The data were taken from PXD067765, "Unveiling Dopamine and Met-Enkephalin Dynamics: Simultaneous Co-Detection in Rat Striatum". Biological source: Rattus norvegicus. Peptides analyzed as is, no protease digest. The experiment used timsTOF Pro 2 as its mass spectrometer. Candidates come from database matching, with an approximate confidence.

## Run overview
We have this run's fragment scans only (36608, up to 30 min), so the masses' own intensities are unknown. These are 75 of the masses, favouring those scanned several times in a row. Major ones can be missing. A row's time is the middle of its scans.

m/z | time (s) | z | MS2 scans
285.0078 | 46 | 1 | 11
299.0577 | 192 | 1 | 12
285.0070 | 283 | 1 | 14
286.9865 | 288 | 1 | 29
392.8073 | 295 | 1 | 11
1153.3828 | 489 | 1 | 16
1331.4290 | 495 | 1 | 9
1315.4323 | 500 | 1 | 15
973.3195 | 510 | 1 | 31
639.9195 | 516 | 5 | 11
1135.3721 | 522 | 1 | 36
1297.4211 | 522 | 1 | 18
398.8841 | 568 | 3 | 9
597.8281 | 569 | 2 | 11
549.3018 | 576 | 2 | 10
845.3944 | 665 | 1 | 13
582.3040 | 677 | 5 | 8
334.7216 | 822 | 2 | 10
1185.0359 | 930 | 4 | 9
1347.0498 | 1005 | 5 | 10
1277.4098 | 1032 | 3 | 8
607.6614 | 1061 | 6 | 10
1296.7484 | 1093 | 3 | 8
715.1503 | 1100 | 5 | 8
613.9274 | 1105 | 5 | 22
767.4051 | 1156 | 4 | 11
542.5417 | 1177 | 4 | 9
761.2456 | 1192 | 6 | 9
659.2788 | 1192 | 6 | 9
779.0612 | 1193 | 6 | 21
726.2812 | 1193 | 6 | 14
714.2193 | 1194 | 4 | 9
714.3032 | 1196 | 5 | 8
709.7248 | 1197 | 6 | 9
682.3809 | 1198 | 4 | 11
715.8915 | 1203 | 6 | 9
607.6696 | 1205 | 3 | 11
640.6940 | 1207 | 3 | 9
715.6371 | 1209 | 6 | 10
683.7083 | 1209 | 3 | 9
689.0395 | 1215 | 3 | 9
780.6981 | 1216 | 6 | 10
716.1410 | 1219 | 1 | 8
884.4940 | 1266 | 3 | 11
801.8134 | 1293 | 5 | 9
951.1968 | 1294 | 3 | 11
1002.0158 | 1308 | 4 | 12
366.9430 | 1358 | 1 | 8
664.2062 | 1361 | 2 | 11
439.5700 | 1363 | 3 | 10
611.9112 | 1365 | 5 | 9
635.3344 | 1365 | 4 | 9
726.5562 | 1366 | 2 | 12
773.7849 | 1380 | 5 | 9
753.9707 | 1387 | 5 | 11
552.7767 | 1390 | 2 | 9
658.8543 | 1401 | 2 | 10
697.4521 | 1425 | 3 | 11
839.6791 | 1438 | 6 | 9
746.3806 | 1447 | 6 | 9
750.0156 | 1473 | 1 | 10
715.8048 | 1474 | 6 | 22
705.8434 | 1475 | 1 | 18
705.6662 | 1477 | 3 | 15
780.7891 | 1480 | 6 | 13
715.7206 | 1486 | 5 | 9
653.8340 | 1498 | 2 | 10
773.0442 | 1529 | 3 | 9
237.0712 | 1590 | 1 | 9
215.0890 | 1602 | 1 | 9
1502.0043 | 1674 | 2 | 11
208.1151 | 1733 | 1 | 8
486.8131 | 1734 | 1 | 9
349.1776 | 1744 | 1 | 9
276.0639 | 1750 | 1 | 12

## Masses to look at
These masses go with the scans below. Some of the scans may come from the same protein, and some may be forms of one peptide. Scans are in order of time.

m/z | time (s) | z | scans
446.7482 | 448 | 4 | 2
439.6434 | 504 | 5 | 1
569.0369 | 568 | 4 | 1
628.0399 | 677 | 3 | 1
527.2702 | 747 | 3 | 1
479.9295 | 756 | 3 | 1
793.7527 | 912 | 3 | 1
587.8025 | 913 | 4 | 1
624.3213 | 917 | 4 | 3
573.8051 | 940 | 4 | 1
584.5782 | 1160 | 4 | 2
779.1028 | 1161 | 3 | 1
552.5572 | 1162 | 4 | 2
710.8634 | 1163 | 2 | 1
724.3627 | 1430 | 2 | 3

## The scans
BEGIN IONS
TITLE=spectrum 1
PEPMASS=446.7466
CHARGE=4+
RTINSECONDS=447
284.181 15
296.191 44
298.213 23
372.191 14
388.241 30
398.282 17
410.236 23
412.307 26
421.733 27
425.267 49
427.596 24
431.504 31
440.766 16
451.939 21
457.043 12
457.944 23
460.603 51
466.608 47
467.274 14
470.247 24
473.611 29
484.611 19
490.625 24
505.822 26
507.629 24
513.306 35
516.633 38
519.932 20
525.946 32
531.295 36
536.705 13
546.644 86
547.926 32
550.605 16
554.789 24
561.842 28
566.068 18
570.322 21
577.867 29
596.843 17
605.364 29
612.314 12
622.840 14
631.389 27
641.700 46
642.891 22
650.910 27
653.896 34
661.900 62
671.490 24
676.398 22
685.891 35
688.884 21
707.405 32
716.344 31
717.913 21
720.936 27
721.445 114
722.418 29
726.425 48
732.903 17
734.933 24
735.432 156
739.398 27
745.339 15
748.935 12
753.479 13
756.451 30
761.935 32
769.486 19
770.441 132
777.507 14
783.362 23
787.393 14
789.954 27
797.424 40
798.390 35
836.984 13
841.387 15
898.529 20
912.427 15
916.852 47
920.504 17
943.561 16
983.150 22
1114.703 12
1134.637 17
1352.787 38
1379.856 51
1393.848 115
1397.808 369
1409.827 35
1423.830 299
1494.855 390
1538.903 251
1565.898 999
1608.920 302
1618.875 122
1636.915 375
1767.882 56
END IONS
Assignments: no ion series assigned
Interpretation: unassigned

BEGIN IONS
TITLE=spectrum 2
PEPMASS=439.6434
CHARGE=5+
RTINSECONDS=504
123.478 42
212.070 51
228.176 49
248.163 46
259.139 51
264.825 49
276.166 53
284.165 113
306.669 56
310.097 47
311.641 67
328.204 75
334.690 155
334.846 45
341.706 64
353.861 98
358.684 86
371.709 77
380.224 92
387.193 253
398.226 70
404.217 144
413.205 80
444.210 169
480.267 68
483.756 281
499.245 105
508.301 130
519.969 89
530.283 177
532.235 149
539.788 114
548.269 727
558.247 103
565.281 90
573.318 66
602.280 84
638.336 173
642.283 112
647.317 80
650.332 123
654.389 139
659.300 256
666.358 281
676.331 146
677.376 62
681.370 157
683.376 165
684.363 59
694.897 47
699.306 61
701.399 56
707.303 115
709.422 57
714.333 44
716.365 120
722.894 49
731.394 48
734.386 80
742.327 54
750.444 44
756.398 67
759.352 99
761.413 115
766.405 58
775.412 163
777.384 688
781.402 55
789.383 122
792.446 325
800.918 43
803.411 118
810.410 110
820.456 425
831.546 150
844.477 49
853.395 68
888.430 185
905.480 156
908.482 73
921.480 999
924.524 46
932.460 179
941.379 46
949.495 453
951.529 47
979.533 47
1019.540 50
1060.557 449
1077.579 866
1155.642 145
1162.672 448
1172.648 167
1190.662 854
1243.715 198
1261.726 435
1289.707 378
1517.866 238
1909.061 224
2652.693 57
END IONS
Assignments: y2+ (276.166), y3+ (404.217), y5+ (548.269), y6+ (676.331), y7+ (777.384), y8+ (905.480), y13++ (756.398), y17++ (1019.540), b5+ (683.376), b6+ (820.456), b7+ (949.495), b8+ (1077.579), b9+ (1190.662), b10+ (1289.707), b11++ (709.422), y2-NH3+ (259.139), y3-NH3+ (387.193), y4-NH3+ (444.210), y5-H2O+ (530.283), y6-NH3+ (659.300), y7-H2O+ (759.352), y8-NH3+ (888.430), b3-H2O+ (380.224), b5-NH3+ (666.358), b6-NH3+ (803.411), b7-NH3+ (932.460), b8-NH3+ (1060.557), b9-H2O+ (1172.648), b16-NH3++ (951.529), a6+ (792.446), a7+ (921.480), a9+ (1162.672), a10+ (1261.726)
Interpretation: RQIREHEKLVKTQSGQTR [firm]
From: GPRIN family member 3 (Gprin3, A0ABK0LZG4)

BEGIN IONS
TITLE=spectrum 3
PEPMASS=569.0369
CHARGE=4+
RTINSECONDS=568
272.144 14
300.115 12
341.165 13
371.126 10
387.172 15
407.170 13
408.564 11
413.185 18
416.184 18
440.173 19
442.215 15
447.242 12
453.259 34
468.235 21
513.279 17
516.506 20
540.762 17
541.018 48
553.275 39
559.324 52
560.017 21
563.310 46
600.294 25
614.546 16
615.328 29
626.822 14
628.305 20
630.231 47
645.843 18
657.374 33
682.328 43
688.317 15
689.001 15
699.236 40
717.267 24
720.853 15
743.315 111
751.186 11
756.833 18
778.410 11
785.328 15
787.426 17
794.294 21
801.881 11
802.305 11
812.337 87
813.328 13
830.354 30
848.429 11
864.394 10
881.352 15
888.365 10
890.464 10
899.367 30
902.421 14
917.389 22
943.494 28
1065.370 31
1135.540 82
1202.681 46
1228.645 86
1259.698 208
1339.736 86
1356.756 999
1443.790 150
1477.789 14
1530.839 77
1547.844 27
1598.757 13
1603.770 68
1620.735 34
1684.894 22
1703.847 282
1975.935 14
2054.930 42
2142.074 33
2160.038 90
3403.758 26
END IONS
Assignments: y11+ (1202.681), y12+ (1259.698), y13+ (1356.756), y14+ (1443.790), y15+ (1530.839), y20+ (1975.935), y21+++ (688.317), y21++++ (516.506), y22+ (2160.038), y22++++ (540.762), b4+ (413.185), b7+ (628.305), b8+ (743.315), b9+ (830.354), b10+ (917.389), y5-NH3+ (559.324), y13-NH3+ (1339.736), y17-H2O+ (1684.894), y22-H2O+ (2142.074), b6-H2O+ (553.275), b9-H2O+ (812.337), b10-H2O+ (899.367), a7+ (600.294), int(PSD) (300.115), b9-H2O+ iso1 (813.328)
Interpretation: LPSDGTGDSSPGSGKRTPSRSVK [good]
From: GPRIN family member 3 (Gprin3, A0ABK0LZG4)

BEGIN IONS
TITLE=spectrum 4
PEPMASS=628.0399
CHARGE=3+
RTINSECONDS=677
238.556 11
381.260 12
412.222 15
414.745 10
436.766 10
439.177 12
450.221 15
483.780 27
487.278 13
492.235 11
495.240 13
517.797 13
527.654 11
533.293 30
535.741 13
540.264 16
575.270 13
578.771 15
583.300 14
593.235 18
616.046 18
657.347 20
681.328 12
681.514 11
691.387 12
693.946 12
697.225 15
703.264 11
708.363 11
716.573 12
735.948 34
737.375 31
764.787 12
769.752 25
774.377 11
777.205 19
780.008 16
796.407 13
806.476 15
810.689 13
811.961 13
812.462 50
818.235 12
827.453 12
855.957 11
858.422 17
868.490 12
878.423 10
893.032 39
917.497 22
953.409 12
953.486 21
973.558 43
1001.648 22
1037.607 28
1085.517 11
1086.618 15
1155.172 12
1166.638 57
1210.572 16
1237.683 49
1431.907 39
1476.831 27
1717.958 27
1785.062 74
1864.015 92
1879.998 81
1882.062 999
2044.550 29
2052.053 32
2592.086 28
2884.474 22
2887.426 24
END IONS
Assignments: y9+ (973.558), y9++ (487.278), y10+ (1086.618), y13++ (735.948), y16+ (1785.062), y16++ (893.032), b4+ (412.222), b9++ (483.780), b10+ (1037.607), b11+ (1166.638), b13++ (691.387), b15++ (811.961), b16++ (868.490), y7-NH3++ (414.745), b14-H2O+ (1476.831), b16-H2O+ (1717.958)
Interpretation: PGEKKKQLGAESKLQLK [firm]
From: GPRIN family member 3 (Gprin3, A0ABK0LZG4)

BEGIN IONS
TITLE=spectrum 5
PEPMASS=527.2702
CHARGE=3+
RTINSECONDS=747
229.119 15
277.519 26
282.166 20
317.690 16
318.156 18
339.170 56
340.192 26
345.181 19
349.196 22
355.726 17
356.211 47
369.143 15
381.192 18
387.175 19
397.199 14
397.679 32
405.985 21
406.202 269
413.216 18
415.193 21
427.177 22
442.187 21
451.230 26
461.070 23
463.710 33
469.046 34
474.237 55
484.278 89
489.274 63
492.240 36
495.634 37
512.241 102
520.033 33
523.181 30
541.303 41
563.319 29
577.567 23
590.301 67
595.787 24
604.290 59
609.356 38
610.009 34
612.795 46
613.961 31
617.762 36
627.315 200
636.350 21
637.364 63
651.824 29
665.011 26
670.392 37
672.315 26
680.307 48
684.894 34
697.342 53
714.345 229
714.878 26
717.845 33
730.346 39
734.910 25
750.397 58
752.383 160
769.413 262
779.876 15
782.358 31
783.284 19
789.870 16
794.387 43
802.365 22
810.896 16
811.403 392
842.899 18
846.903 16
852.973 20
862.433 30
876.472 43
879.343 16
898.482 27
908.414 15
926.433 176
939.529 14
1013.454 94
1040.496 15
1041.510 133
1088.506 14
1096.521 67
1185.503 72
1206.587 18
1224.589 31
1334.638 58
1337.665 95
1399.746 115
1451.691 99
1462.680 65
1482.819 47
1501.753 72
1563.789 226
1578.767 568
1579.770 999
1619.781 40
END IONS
Assignments: y5+ (627.315), y6+ (714.345), y7+ (811.403), y7++ (406.202), y8+ (926.433), y8++ (463.710), y10+ (1096.521), y11+ (1224.589), y11++ (612.795), y12+ (1337.665), y13+ (1451.691), b4+ (484.278), b5+ (541.303), b7+ (769.413), y7-H2O++ (397.199), y8-H2O+ (908.414), y11-H2O+ (1206.587), y11-NH3++ (604.290), y13-NH3++ (717.845), b6-NH3+ (637.364), b7-NH3+ (752.383), b13-H2O++ (714.878), int(SHR) (381.192), int(NLQG) (413.216)
Interpretation: KNLQGLDPSHRISD [firm]
From: Cholecystokinin (Cck, P01355)

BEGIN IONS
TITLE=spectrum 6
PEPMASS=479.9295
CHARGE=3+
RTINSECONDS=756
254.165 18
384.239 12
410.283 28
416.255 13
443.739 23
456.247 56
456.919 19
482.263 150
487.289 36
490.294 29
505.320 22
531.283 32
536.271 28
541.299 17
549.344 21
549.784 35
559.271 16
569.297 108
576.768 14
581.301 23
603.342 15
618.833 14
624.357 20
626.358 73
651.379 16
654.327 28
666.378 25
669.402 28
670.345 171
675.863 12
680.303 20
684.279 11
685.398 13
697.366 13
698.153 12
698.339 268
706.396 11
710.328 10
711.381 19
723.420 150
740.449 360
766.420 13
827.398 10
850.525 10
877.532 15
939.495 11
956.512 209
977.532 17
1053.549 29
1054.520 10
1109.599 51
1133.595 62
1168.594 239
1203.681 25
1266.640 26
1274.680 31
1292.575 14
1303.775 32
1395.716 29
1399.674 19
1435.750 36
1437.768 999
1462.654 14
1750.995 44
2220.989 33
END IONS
Assignments: y4+ (416.255), y5+ (487.289), y7+ (740.449), y9+ (956.512), y10++ (536.271), y11+ (1168.594), b4+ (482.263), b5+ (569.297), b6+ (698.339), y6-NH3+ (626.358), y7-NH3+ (723.420), y9-NH3+ (939.495), y10-NH3+ (1054.520), y12-NH3++ (654.327), b10-NH3++ (581.301), b11-NH3+ (1274.680), a5+ (541.299), a6+ (670.345), parent+ (1437.768), int(RAR) (384.239)
Interpretation: LRPDSEPRARLGA [firm]
From: Cholecystokinin (Cck, P01355)

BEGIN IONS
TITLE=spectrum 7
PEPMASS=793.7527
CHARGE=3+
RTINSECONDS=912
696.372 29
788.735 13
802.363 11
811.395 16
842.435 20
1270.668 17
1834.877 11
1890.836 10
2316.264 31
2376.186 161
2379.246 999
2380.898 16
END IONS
Assignments: y6+ (696.372), y7+ (811.395), b8+ (802.363), b12+ (1270.668), b16++ (842.435), parent+ (2379.246)
Interpretation: APSGRM[+15.9949]SVLKNLQGLDPSHRIS [tentative]
From: Cholecystokinin (Cck, P01355), if the peptide is right

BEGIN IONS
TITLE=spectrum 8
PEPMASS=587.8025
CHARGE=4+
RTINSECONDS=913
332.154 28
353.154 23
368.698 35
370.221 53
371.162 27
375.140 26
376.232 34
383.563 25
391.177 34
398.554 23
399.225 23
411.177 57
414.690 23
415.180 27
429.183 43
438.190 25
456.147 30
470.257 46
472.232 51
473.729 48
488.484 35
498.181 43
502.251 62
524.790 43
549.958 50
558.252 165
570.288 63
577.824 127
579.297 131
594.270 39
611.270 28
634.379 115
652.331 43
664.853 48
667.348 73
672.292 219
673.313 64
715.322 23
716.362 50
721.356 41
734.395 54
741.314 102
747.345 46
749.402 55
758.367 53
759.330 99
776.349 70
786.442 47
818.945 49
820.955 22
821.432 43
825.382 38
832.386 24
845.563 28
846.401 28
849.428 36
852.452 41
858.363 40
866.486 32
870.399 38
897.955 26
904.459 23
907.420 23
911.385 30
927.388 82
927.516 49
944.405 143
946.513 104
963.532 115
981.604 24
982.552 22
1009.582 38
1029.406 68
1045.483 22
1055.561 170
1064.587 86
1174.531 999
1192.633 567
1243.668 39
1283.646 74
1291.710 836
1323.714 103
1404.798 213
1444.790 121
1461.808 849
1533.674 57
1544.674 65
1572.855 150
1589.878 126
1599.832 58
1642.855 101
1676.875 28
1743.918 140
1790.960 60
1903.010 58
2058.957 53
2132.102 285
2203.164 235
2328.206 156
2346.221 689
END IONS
Assignments: y6++ (376.232), y7+ (866.486), y8+ (963.532), y9+ (1064.587), y10+ (1192.633), y11+ (1291.710), y12+ (1404.798), y13+ (1461.808), y14+ (1589.878), y15+ (1676.875), y16+ (1790.960), y20+++ (734.395), b3+ (332.154), b5+ (558.252), b6+ (672.292), b7+ (759.330), b9+ (944.405), y8-NH3+ (946.513), y13-NH3+ (1444.790), y14-NH3+ (1572.855), y14-H2O++ (786.442), y17-NH3+ (1903.010), b7-H2O+ (741.314), b9-NH3+ (927.388), int(PSPE) (411.177)
Interpretation: FPSPENSQGIVQTPDRAVRIH [firm]
From: GPRIN family member 3 (Gprin3, A0ABK0LZG4)

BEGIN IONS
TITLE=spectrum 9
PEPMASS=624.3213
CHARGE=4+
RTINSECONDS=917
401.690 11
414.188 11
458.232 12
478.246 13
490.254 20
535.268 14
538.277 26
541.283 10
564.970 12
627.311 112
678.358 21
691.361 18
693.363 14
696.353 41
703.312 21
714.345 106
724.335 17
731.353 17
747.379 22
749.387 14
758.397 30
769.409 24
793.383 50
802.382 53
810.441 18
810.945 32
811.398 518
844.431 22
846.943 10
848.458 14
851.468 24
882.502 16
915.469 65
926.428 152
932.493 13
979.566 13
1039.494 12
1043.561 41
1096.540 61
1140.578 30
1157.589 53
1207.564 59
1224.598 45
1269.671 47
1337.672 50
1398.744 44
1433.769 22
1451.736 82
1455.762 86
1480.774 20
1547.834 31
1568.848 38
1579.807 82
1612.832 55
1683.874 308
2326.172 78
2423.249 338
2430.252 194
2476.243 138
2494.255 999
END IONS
Compared with scan 5, the neutral mass is about 914.47 Da heavier. The peaks in common include that scan's y5+, y6+, y7+, y8+, y10+, y11+ and y12+. Moved by the same mass: scan 5's b4+ to 1398.744 (b13+ here), b5+ to 1455.762 (b14+ here), b7+ to 1683.874 (b16+ here).
Assignments: y4+ (490.254), y5+ (627.311), y6+ (714.345), y7+ (811.398), y8+ (926.428), y9+ (1039.494), y10+ (1096.540), y11+ (1224.598), y12+ (1337.672), y13+ (1451.736), y14+ (1579.807), y15++ (846.943), y15+++ (564.970), y21+ (2326.172), y22+ (2423.249), b7+ (703.312), b8+ (802.382), b8++ (401.690), b9+ (915.469), b9++ (458.232), b10+ (1043.561), b11+ (1157.589), b13+ (1398.744), b14+ (1455.762), b15+ (1568.848), b16+ (1683.874), y6-H2O+ (696.353), y7-H2O+ (793.383), y11-NH3+ (1207.564), b9-CH4SO+ (851.468), b10-CH4SO+ (979.566), b11-NH3+ (1140.578), b13-NH3++ (691.361), parent+ (2494.255), int(PSHR) (478.246), int(PSHRIS) (678.358)
Interpretation: APSGRM[+15.9949]SVLKNLQGLDPSHRISD [firm]
From: Cholecystokinin (Cck, P01355)

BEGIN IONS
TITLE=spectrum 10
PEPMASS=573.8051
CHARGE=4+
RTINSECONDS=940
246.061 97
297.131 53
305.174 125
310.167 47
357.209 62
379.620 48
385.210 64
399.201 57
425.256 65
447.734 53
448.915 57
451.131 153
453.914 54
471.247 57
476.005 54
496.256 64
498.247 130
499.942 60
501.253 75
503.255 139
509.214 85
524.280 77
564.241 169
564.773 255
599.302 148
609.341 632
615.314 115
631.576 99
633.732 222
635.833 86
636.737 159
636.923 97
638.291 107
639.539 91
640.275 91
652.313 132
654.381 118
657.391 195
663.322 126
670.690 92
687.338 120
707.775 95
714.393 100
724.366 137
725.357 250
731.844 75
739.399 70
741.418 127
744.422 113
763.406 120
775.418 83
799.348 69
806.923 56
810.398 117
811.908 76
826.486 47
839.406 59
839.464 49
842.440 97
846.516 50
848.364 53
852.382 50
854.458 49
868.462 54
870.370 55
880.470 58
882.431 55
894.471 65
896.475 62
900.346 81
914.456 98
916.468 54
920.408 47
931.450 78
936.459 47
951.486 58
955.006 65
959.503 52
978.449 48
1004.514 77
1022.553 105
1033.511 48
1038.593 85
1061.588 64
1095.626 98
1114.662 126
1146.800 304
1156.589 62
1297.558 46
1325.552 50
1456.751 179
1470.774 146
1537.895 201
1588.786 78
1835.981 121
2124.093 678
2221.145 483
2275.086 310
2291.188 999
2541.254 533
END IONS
Relative to scan 9, this peptide measures about 202.06 Da lighter. Shifted by that mass: scan 9's y5+ to 425.256 (y3+ here), y7+ to 609.341 (y5+ here), y8+ to 724.366 (y6+ here), y10+ to 894.471 (y8+ here), y21+ to 2124.093 (y19+ here).
Assignments: y3+ (425.256), y5+ (609.341), y5++ (305.174), y6+ (724.366), y8+ (894.471), y8++ (447.734), y19+ (2124.093), y20+ (2221.145), b12++ (635.833), b16++ (842.440), y9-H2O+ (1004.514), y9-NH3++ (503.255), b17-NH3++ (882.431)
Interpretation: APSGRM[+15.9949]SVLKNLQGLDPSHRI [good]
From: Cholecystokinin (Cck, P01355)

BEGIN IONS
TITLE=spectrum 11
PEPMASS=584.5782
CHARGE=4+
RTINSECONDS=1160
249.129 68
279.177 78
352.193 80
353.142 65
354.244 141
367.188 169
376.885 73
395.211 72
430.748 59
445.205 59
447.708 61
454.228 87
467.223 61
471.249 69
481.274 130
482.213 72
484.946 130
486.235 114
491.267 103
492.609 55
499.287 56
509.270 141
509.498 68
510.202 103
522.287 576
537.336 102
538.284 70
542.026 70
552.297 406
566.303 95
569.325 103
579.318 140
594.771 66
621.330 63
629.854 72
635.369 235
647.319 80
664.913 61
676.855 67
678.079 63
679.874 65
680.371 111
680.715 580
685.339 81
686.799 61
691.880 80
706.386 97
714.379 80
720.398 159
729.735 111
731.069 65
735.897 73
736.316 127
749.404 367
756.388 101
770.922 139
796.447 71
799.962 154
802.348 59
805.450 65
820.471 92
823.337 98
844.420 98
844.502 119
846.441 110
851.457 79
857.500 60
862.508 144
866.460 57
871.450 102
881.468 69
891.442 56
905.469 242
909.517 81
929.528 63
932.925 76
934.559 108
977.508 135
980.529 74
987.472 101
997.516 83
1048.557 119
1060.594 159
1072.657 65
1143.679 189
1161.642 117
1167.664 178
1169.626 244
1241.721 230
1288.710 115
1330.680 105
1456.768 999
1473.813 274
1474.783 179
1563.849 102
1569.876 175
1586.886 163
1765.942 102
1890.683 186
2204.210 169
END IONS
Assignments: y2+ (279.177), y4+ (522.287), y5+ (635.369), y6+ (749.404), y7+ (862.508), y8+ (977.508), y9+ (1048.557), y10+ (1161.642), y11++ (629.854), y19++ (1060.594), b5+ (569.325), b13++ (679.874), b14+ (1473.813), b15+ (1586.886), b20+ (2204.210), y7-H2O+ (844.502), y10-H2O+ (1143.679), y11-NH3+ (1241.721), y11-NH3++ (621.330), b5-NH3+ (552.297), b11-NH3++ (579.318), b14-NH3+ (1456.768), b15-NH3+ (1569.876), int(PKK) (354.244), int(NIKD) (471.249), int(PPAKD) (509.270)
Interpretation: QSPKKPPAKDPLADLNIKDFL [firm]
From: Clathrin coat assembly protein AP180 (Snap91, Q05140)

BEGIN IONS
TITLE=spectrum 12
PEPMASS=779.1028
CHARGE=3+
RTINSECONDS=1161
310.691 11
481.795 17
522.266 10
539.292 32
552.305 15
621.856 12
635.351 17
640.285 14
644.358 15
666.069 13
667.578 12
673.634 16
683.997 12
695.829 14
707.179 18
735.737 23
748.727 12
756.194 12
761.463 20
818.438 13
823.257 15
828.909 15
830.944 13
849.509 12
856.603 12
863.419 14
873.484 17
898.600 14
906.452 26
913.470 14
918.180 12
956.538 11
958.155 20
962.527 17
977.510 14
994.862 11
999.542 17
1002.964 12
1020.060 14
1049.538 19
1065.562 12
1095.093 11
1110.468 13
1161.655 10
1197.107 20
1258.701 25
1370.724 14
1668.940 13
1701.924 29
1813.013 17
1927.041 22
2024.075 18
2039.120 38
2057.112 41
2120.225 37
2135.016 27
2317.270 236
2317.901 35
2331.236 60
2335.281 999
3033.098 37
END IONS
Assignments: y4+ (522.266), y5+ (635.351), y8+ (977.510), y10+ (1161.655), y11+ (1258.701), y19+ (2120.225), b9++ (481.795), b10++ (539.292), b12++ (644.358), b19+ (2057.112), y20-H2O++ (1095.093), b5-NH3+ (552.305), b18-H2O++ (962.527), b19-H2O+ (2039.120), b19-H2O++ (1020.060), parent+ (2335.281)
Interpretation: QSPKKPPAKDPLADLNIKDFL [good]
From: Clathrin coat assembly protein AP180 (Snap91, Q05140)

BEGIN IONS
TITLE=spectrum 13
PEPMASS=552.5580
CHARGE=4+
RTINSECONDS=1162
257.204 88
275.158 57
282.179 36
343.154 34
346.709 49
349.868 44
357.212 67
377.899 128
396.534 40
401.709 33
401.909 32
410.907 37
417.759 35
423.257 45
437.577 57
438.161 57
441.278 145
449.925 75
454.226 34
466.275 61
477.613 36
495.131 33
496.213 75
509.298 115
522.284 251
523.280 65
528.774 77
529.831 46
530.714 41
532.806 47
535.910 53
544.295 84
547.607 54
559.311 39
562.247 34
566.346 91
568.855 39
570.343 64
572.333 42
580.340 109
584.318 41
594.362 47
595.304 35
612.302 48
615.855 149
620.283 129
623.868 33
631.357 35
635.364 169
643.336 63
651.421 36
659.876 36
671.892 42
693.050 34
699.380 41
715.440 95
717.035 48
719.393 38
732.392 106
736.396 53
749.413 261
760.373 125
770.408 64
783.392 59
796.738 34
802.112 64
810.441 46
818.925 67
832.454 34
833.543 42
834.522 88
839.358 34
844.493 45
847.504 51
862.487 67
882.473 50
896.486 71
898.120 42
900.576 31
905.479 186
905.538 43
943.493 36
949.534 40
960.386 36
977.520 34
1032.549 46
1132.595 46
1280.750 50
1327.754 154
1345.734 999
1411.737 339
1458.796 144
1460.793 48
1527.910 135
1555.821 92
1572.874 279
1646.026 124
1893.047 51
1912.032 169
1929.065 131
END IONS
Compared with scan 11, this peptide measures about 128.08 Da lighter. Recurring here: scan 11's y4+, y6+ and y8+. Moved by the same mass: scan 11's b14+ to 1345.734 (b13+ here), b15+ to 1458.796 (b14+ here).
Assignments: y4+ (522.284), y6+ (749.413), y7+ (862.487), y8+ (977.520), b4+ (441.278), b8+ (834.522), b8++ (417.759), b9+ (949.534), b11++ (580.340), b12++ (615.855), b12+++ (410.907), b13+ (1345.734), b14+ (1458.796), b15+ (1572.874), b18+ (1929.065), y6-NH3+ (732.392), y7-H2O+ (844.493), b9-H2O++ (466.275), b15-NH3+ (1555.821), b18-NH3+ (1912.032), int(PLA) (282.179), int(DLN) (343.154), int(IKD) (357.212), y4+ iso1 (523.280)
Interpretation: SPKKPPAKDPLADLNIKDFL [firm]
From: Clathrin coat assembly protein AP180 (Snap91, Q05140)

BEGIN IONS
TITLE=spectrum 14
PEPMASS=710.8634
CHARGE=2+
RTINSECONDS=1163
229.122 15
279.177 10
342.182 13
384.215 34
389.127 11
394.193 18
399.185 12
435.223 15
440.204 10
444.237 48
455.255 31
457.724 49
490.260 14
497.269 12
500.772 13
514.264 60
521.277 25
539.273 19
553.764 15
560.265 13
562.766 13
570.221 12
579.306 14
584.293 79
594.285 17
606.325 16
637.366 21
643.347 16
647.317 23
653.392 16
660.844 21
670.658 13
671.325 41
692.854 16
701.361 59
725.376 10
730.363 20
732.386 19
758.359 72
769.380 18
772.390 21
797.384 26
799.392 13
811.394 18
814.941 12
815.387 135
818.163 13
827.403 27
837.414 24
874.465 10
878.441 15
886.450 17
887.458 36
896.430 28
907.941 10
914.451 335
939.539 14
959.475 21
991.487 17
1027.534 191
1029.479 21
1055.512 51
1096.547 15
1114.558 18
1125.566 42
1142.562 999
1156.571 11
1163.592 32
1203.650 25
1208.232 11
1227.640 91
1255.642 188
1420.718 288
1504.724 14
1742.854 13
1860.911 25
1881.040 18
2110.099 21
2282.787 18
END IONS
Assignments: y2+ (279.177), y3+ (394.193), y5+ (606.325), y8+ (837.414), b4+ (384.215), b5+ (455.255), b6+ (584.293), b7+ (671.325), b8+ (758.359), b9+ (815.387), b10+ (914.451), b10++ (457.724), b11+ (1027.534), b11++ (514.264), b12+ (1142.562), b13+ (1255.642), y7-H2O+ (732.386), b9-H2O+ (797.384), b9-H2O++ (399.185), b10-H2O+ (896.430), b12-NH3+ (1125.566), b12-H2O++ (562.766), a8+ (730.363), a10+ (886.450), a12+ (1114.558), a13+ (1227.640), parent+ (1420.718), int(PAKAE) (497.269)
Interpretation: SPAKAESSGVIDLF [firm]
From: Clathrin coat assembly protein AP180 (Snap91, Q05140)

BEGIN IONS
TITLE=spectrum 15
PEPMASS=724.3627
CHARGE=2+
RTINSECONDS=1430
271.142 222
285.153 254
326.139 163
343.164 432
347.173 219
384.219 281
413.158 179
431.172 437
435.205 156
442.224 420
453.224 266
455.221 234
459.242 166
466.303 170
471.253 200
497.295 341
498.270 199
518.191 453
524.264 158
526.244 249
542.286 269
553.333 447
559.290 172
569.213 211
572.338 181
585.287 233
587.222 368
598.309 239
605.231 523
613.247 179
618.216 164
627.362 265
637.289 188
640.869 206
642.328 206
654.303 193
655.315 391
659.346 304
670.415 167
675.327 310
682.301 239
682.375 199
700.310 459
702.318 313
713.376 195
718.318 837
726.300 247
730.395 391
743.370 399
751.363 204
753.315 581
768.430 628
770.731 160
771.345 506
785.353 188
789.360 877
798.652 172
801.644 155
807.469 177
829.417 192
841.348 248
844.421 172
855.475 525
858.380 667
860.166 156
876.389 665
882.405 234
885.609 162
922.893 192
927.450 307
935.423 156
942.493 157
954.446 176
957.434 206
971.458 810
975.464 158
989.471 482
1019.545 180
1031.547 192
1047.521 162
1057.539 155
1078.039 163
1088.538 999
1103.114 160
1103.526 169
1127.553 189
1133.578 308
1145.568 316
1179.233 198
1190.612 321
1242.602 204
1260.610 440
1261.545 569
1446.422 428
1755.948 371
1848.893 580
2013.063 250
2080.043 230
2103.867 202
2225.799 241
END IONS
Assignments: y5+ (459.242), y6+ (572.338), y7+ (659.346), y8+ (730.395), b4+ (431.172), b5+ (518.191), b6+ (605.231), b7+ (718.318), b8+ (789.360), b9+ (876.389), b10+ (989.471), b11+ (1088.538), b12+ (1145.568), y3-H2O+ (285.153), y4-NH3+ (343.164), y5-NH3+ (442.224), y7-NH3+ (642.328), y8-NH3+ (713.376), b4-H2O+ (413.158), b6-H2O+ (587.222), b7-H2O+ (700.310), b8-H2O+ (771.345), b9-H2O+ (858.380), b10-H2O+ (971.458), b12-H2O+ (1127.553), b13-NH3+ (1242.602), int(VGN) (271.142), int(LVGN) (384.219)
Interpretation: SDLDSSLASLVGNLG [firm]
From: Clathrin coat assembly protein AP180 (Snap91, Q05140)

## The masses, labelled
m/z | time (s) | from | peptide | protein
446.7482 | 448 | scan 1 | unknown | -
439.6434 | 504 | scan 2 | RQIREHEKLVKTQSGQTR | Gprin3
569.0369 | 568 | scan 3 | LPSDGTGDSSPGSGKRTPSRSVK | Gprin3
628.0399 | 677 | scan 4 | PGEKKKQLGAESKLQLK | Gprin3
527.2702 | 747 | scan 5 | KNLQGLDPSHRISD | Cck
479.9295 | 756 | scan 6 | LRPDSEPRARLGA | Cck
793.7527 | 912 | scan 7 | APSGRM[+15.9949]SVLKNLQGLDPSHRIS (uncertain) | Cck, if the peptide is right
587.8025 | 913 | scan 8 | FPSPENSQGIVQTPDRAVRIH | Gprin3
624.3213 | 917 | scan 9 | APSGRM[+15.9949]SVLKNLQGLDPSHRISD | Cck
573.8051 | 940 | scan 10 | APSGRM[+15.9949]SVLKNLQGLDPSHRI | Cck
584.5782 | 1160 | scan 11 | QSPKKPPAKDPLADLNIKDFL | Snap91
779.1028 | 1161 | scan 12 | QSPKKPPAKDPLADLNIKDFL | Snap91
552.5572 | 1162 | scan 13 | SPKKPPAKDPLADLNIKDFL | Snap91
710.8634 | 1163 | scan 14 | SPAKAESSGVIDLF | Snap91
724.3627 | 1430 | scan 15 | SDLDSSLASLVGNLG | Snap91

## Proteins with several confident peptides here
- Scans 2, 3, 4 and 8: 4 peptides of GPRIN family member 3 (Gprin3, A0ABK0LZG4). These scans cover residues 237-257, 645-667, 696-712 and 751-768 of its 812 residues.
- Scans 5, 6, 9 and 10: 4 peptides of Cholecystokinin (Cck, P01355). These scans cover residues 48-60 and 72-94 of its 115 residues. Scan 7 may belong here too.
- Scans 11, 12, 13, 14 and 15: 4 peptides of Clathrin coat assembly protein AP180 (Snap91, Q05140). These scans cover residues 646-659, 767-781 and 895-915 of its 915 residues.